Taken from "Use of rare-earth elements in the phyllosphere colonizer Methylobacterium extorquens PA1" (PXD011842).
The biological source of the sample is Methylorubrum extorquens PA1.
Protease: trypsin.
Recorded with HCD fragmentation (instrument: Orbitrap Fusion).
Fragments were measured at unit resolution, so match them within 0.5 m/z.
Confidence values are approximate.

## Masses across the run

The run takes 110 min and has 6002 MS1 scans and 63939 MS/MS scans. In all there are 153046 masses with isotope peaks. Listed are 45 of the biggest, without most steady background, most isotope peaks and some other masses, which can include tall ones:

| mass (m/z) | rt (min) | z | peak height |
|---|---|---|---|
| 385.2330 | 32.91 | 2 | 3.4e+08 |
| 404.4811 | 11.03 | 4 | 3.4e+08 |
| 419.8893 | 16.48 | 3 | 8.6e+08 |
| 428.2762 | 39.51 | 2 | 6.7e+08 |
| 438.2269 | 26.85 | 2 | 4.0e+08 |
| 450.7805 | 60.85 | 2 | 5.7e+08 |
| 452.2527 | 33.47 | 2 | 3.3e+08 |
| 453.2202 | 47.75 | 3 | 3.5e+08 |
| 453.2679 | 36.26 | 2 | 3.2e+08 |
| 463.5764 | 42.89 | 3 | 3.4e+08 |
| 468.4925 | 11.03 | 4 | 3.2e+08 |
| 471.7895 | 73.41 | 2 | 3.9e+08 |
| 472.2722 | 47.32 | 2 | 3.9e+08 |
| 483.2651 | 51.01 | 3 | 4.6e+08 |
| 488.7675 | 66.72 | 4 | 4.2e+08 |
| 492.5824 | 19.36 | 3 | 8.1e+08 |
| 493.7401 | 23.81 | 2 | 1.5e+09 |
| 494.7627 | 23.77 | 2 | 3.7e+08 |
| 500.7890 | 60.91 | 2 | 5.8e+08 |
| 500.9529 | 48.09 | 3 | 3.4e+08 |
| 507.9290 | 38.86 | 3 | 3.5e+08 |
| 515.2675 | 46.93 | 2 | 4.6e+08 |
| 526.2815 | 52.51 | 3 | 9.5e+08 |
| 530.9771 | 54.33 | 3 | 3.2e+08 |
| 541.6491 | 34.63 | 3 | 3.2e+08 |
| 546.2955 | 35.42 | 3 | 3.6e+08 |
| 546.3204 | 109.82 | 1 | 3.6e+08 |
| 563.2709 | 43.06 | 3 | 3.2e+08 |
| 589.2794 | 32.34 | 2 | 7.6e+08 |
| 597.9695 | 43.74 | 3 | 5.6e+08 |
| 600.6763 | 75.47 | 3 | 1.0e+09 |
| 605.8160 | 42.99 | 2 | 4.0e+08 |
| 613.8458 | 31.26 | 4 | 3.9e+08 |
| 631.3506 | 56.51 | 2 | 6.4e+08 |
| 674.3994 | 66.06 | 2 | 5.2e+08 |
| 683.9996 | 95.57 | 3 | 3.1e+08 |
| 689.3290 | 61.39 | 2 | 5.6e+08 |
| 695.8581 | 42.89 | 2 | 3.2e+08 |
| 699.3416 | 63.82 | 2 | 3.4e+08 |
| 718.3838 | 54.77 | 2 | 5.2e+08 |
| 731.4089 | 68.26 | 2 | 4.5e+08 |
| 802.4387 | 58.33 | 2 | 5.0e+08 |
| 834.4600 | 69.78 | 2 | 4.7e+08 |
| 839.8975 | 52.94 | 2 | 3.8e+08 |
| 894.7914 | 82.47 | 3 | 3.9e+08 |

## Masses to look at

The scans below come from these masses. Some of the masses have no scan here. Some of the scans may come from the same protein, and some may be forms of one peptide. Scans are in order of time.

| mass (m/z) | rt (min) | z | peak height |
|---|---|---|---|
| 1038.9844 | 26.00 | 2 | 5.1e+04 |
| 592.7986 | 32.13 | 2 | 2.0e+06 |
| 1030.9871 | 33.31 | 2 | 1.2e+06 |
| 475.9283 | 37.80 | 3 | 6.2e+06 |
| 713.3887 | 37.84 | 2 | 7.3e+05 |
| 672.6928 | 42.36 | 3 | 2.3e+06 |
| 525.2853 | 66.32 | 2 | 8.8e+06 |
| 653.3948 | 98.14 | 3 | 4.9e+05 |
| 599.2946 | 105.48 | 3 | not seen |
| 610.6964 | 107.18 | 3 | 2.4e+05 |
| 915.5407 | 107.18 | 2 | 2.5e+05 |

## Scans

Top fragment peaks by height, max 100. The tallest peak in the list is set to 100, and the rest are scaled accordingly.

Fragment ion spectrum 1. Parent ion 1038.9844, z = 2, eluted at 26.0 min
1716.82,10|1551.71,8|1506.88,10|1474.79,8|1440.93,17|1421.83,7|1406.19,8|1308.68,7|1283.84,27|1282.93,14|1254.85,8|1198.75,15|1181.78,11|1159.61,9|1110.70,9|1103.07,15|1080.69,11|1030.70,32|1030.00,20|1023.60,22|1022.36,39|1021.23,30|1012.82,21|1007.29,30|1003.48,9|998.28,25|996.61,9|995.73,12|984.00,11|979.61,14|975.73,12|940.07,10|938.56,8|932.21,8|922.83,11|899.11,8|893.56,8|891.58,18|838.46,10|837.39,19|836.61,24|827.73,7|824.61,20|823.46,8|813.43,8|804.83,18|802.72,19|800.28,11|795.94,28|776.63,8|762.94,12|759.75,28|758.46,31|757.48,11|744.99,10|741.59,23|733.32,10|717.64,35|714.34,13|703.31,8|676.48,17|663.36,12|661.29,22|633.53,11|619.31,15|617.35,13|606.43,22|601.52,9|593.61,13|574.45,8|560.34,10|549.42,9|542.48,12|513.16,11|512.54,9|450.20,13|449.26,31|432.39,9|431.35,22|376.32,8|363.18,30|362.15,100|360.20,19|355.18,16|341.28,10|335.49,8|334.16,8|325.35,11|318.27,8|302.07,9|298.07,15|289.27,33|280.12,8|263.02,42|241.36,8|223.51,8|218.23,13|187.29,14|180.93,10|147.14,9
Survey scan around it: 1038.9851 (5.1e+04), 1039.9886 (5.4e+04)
Identified fragments:
  362.15 b3+
  263.02 b2+
  289.27 y3+
  449.26 b4+
  363.18 b3+ isotope
  431.35 y5+
  1023.60 y11+
  1030.00 p-H2O++
  360.20 y4+
  1440.93 y16+
  619.31 b6-H2O+
  218.23 y2+
  450.20 b4+ isotope
  1080.69 y12+
  1181.78 y13+
  633.53 y7+
  147.14 y1+
  512.54 y11++
  334.16 a3+
  899.11 y20-H2O++
Potential peptides:
* M[Oxidation]DVSSTGTTTGTTSTTTAAAAK (99%)

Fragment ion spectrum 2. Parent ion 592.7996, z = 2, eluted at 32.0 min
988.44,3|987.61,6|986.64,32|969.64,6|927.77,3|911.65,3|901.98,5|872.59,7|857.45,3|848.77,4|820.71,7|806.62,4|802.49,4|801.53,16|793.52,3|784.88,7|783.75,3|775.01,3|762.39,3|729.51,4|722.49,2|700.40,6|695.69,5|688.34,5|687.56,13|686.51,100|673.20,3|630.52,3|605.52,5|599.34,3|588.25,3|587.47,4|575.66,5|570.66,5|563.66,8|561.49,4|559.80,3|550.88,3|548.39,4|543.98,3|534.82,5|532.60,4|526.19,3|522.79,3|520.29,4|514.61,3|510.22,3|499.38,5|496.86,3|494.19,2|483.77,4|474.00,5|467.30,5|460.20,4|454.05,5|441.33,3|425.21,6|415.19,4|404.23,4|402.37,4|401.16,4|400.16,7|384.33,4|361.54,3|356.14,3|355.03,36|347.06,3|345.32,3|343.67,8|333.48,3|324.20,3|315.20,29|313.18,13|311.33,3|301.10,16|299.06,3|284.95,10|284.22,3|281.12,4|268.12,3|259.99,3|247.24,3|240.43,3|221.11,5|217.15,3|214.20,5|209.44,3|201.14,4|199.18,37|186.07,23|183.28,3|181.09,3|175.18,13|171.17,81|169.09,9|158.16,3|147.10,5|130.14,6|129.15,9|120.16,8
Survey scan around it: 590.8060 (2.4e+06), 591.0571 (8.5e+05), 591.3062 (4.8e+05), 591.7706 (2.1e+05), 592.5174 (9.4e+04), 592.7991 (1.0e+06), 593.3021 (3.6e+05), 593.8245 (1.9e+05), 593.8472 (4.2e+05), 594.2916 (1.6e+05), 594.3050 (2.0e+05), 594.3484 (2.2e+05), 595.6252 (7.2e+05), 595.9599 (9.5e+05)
Identified fragments:
  686.51 y6+
  171.17 a2+
  199.18 b2+
  986.64 y9+
  801.53 y7+
  175.18 y1+
  687.56 y6+ isotope
  313.18 b3+
  343.67 y6++
  872.59 y8+
  987.61 y9+ isotope
  499.38 b5+
  384.33 b4+
  802.49 y7+ isotope
Potential peptides:
* VVNADPEIGDR (99%)

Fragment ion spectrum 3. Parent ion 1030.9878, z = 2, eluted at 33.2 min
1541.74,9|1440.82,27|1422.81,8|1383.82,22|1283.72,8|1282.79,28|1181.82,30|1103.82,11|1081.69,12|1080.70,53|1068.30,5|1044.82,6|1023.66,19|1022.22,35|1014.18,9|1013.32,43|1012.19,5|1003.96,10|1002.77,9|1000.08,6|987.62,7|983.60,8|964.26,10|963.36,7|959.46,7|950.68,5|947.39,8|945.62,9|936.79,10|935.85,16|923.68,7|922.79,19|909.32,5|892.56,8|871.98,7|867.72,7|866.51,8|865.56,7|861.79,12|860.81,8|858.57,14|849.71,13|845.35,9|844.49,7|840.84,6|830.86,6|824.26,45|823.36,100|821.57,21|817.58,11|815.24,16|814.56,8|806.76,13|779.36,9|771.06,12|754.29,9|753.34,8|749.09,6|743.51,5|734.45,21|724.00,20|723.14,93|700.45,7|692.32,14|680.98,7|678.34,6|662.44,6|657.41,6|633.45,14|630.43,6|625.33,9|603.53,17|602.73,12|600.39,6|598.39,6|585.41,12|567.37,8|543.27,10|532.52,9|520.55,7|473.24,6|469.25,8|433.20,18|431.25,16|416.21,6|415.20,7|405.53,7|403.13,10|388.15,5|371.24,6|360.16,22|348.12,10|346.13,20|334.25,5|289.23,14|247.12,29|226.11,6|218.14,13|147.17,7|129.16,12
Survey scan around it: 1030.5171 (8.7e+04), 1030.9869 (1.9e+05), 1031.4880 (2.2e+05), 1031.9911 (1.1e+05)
Compared with scan 1, the neutral mass is about 15.99 Da lighter. Shared peaks include scan 1's y3+, y4+, y5+, y7+, y11+, y12+, y13+ and y16+. Shifted by that mass: that scan's b2+ to 247.12, b3+ to 346.13, b4+ to 433.20.
Identified fragments:
  1080.70 y12+
  1022.22 p-H2O++
  1181.82 y13+
  247.12 b2+
  1282.79 y14+
  1440.82 y16+
  1383.82 y15+
  360.16 y4+
  821.57 y9+
  734.45 y8+
  346.13 b3+
  1023.66 y11+
  922.79 y10+
  433.20 b4+
  603.53 b6-H2O+
  431.25 y5+
  815.24 y18++
  289.23 y3+
  633.45 y7+
  858.57 y19++
  218.14 y2+
  1081.69 y12+ isotope
  129.16 y1-H2O+
  1541.74 y17+
  532.52 y6+
  779.36 b8+
  1283.72 y14+ isotope
  1422.81 y16-H2O+
  923.68 y10+ isotope
  147.17 y1+
  963.36 b10-H2O+
  415.20 b4-H2O+
  678.34 b7+
Potential peptides:
* MDVSSTGTTTGTTSTTTAAAAK (99%)

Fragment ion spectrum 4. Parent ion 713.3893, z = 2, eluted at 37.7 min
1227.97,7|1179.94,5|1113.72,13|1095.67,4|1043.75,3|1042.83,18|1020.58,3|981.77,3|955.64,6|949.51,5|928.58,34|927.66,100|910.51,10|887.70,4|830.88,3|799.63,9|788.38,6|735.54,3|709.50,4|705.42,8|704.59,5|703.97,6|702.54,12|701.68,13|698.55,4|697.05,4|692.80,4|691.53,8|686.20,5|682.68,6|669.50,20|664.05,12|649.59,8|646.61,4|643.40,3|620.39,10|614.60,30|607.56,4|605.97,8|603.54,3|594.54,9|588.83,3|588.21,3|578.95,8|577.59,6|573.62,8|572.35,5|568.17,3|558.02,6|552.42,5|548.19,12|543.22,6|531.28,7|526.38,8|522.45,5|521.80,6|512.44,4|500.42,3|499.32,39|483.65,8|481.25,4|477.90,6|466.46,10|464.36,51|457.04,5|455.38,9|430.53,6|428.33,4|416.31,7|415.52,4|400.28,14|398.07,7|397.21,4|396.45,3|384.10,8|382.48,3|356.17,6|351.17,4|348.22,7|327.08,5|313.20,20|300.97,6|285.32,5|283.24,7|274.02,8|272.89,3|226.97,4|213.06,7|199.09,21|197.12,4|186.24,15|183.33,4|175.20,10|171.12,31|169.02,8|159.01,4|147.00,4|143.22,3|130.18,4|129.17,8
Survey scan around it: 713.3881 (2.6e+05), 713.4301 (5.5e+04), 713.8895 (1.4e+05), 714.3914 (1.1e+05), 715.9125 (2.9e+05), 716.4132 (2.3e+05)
Against scan 2, the neutral mass is about 241.18 Da heavier. Recurring here: that scan's b2+, b3+, b4+ and b5+. Shifted by that mass, divided by the ion's charge: scan 2's y1+ to 416.31 (y3+ here), y6+ to 927.66 (y8+ here), y6++ to 464.36 (y8++ here), y7+ to 1042.83 (y9+ here), y8+ to 1113.72 (y10+ here).
Identified fragments:
  927.66 y8+
  464.36 y8++
  499.32 b5+
  928.58 y8+ isotope
  171.12 a2+
  614.60 y11++
  199.09 b2+
  313.20 b3+
  1042.83 y9+
  701.68 y6+
  1113.72 y10+
  664.05 y12++
  910.51 y8-NH3+
  455.38 y8-H2O++
  129.17 y1-H2O+
  384.10 b4+
  416.31 y3+
  285.32 a3+
  481.25 b5-H2O+
  1095.67 y10-H2O+
  500.42 b5+ isotope
  1043.75 y9+ isotope
Potential peptides:
* VVNADPEIGDRLK (99%)

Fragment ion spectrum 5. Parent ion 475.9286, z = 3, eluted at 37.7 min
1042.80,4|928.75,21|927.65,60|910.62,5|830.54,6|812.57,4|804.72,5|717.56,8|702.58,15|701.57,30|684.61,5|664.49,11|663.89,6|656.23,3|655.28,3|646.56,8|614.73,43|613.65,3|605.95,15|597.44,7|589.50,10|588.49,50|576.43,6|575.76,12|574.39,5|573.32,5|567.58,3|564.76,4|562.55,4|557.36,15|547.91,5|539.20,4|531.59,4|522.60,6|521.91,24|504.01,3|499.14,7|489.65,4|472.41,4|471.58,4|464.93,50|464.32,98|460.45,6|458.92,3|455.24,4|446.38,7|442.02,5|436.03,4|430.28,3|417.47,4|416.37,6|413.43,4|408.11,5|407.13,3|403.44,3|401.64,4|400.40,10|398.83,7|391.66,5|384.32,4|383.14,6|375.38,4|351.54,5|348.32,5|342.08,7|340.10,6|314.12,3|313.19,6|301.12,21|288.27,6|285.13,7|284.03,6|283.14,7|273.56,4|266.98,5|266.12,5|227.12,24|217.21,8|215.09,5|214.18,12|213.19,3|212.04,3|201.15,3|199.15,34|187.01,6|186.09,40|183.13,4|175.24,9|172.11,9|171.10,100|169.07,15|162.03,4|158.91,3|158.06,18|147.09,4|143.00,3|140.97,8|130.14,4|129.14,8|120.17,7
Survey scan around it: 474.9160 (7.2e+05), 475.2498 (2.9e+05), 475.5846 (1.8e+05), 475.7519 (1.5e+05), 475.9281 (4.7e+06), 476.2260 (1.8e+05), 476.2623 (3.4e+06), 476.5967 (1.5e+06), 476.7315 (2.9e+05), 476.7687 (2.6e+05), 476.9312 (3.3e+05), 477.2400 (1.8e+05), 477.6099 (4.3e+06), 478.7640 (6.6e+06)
Same neutral mass as scan 4, at another charge and at about the same time. Recurring here: scan 4's b2+, b3+, y3+, y6+, y8+, y8++, y9+ and y11++.
Identified fragments:
  171.10 a2+
  464.32 y8++
  927.65 y8+
  588.49 y5+
  614.73 y11++
  199.15 b2+
  701.57 y6+
  521.91 y9++
  928.75 y8+ isotope
  702.58 y6+ isotope
  557.36 y10++
  589.50 y5+ isotope
  129.14 y1-H2O+
  830.54 y7+
  416.37 y3+
  313.19 b3+
  1042.80 y9+
Potential peptides:
* VVNADPEIGDRLK (99%)

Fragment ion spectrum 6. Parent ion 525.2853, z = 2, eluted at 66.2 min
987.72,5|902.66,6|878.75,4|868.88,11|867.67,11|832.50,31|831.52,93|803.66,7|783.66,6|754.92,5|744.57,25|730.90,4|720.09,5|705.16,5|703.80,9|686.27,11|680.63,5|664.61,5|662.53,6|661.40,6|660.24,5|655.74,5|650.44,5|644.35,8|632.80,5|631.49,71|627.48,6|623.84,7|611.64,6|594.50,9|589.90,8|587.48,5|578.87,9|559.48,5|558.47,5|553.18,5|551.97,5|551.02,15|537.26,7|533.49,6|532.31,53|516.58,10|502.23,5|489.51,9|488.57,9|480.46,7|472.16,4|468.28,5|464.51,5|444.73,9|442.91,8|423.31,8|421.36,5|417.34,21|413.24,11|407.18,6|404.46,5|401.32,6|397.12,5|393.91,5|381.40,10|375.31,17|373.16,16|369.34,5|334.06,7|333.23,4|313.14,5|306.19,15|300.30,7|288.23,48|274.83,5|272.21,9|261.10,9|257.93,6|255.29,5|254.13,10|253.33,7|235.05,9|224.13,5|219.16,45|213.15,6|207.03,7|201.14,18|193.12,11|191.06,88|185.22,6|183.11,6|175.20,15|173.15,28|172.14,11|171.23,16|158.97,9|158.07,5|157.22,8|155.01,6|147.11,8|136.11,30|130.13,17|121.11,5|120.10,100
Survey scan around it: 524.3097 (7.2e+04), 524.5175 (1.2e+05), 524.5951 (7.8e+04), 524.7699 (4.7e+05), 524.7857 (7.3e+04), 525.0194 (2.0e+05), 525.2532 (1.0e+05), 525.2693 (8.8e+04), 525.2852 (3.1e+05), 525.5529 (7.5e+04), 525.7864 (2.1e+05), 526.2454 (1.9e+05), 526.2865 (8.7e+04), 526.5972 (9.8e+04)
Identified fragments:
  831.52 y7+
  191.06 a2+
  631.49 y5+
  532.31 y4+
  288.23 y2+
  219.16 b2+
  832.50 y7+ isotope
  744.57 y6+
  417.34 y3+
  201.14 b2-H2O+
  306.19 b3+
  175.20 y1+
  516.58 p-H2O++
  442.91 y8-H2O++
  157.22 y1-H2O+
  401.32 b4-H2O+
  533.49 y4+ isotope
Potential peptides:
* FASLVDELR (99%)

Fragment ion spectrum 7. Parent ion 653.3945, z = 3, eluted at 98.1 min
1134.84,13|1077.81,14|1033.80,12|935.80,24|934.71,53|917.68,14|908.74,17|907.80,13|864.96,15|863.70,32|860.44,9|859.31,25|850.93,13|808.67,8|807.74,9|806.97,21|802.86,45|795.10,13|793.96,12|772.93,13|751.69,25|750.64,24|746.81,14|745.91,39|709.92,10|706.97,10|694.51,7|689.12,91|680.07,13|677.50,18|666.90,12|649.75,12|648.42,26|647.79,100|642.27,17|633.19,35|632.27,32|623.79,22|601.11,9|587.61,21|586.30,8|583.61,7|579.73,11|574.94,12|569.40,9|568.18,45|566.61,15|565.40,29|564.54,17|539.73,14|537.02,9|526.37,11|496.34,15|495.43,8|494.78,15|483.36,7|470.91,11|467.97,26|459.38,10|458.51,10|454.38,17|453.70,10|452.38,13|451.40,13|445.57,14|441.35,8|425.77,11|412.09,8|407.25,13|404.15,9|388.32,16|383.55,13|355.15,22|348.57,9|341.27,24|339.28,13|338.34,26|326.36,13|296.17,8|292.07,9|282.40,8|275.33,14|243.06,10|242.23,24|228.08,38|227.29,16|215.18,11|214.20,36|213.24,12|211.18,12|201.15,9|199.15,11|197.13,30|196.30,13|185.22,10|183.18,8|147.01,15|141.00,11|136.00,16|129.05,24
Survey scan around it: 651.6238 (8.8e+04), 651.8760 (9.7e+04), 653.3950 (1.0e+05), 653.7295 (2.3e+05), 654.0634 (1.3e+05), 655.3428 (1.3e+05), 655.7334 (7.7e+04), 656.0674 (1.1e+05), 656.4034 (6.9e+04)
Identified fragments:
  647.79 p-H2O+++
  689.12 y12++
  934.71 y8+
  568.18 y10++
  802.86 y14++
  745.91 y13++
  214.20 a2+
  863.70 y7+
  632.27 y11++
  467.97 y8++
  338.34 b3-NH3+
  859.31 y15++
  242.23 b2+
  750.64 y6+ or b13++
  935.80 y8+ isotope
  587.61 y5+
  388.32 y3+
  275.33 y2+
  452.38 b4-NH3+
  1134.84 y10+
  451.40 b4-H2O+
  1033.80 y9+
  459.38 y4+
Potential peptides:
* QLLNLIETVALYQAIKK (99%)

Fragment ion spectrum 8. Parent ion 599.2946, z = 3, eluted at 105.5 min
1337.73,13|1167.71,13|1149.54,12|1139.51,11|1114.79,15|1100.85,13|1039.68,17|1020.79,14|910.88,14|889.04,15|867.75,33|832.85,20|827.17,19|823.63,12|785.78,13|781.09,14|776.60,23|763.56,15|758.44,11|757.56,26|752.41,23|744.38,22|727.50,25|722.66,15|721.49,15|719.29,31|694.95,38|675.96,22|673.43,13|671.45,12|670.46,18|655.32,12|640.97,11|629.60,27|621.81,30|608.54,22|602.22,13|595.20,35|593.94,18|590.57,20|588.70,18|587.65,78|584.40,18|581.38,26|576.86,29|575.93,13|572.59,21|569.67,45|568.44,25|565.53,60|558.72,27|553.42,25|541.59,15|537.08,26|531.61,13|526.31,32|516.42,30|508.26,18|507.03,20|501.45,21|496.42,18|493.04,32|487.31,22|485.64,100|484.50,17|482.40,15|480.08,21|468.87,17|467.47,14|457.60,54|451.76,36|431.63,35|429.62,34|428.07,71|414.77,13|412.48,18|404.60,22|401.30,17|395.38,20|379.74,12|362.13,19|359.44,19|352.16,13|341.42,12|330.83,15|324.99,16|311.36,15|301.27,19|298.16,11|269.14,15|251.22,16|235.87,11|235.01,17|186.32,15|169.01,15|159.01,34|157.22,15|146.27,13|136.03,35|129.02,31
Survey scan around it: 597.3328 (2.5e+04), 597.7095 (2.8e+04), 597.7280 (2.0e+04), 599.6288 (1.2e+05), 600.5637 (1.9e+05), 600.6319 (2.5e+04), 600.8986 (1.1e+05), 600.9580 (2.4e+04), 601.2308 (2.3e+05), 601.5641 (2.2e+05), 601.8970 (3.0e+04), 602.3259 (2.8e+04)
Identified fragments:
  776.60 y8+
  487.31 y5+
  832.85 y16++
  362.13 b3+
  584.40 b10++
  1337.73 y13+
  655.32 b12++
Potential peptides:
* MTEPDFDALFAAAAAVR (90%)

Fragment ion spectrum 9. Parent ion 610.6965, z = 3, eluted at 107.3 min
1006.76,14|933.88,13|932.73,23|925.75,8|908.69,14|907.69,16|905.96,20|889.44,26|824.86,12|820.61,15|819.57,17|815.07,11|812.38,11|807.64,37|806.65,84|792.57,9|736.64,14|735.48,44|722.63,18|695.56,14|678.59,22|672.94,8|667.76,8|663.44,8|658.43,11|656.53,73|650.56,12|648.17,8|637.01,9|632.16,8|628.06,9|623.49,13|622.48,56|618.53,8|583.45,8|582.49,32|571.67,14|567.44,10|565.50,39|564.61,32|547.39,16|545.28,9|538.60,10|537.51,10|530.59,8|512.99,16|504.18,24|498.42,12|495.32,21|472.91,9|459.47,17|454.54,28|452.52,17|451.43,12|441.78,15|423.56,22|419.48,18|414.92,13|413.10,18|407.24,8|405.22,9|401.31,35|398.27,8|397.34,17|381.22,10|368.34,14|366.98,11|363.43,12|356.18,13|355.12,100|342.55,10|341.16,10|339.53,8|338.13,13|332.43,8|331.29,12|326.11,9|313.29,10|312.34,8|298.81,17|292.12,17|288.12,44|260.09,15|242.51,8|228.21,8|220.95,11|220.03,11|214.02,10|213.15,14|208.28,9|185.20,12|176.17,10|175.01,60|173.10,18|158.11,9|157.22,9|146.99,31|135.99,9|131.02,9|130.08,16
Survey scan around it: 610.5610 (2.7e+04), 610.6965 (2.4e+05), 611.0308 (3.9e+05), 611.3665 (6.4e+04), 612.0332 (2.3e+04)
Relative to scan 7, this peptide measures about 128.09 Da lighter. Moved by the same mass: scan 7's y2+ to 146.99 (y1+ here), y4+ to 331.29 (y3+ here), y5+ to 459.47 (y4+ here), y7+ to 735.48 (y6+ here), y8+ to 806.65 (y7+ here).
Identified fragments:
  355.12 b3+
  806.65 y7+
  622.48 y5+
  735.48 y6+
  565.50 b5-NH3+
  807.64 y7+ isotope
  582.49 b5+
  146.99 y1+
  504.18 y9++ or b9-H2O++
  459.47 y4+
  512.99 b9++
  736.64 y6+ isotope
  695.56 b6+
  1006.76 y9+
  356.18 b3+ isotope
  623.49 y5+ isotope
  331.29 y3+
  135.99 imm(Y)
  925.75 b8+
  583.45 b5+ isotope
Potential peptides:
* QLLNLIETVALYQAIK (99%)

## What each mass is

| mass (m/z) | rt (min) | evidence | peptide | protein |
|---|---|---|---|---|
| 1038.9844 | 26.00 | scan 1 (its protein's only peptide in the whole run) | M[Oxidation]DVSSTGTTTGTTSTTTAAAAK | flgD (rests on one peptide) |
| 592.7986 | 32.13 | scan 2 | VVNADPEIGDR | glgP |
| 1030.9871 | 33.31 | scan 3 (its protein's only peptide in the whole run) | MDVSSTGTTTGTTSTTTAAAAK | flgD (rests on one peptide) |
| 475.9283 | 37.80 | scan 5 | VVNADPEIGDRLK | glgP |
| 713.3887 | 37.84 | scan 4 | VVNADPEIGDRLK | glgP |
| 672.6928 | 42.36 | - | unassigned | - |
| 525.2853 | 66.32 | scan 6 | FASLVDELR | glgP |
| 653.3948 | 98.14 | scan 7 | QLLNLIETVALYQAIKK | glgP |
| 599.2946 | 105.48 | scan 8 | MTEPDFDALFAAAAAVR | Cytidine deaminase (A0A1S1NR98) |
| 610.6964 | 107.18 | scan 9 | QLLNLIETVALYQAIK | glgP |
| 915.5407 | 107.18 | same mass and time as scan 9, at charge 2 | QLLNLIETVALYQAIK | glgP |

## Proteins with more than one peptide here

- Scans 2, 4, 5, 6, 7 and 9: 5 peptides of Alpha-1,4 glucan phosphorylase (glgP, A0A2N9AT72, Methylorubrum extorquens). These scans cover residues 590-606, 643-655 and 772-780 of its 844 residues.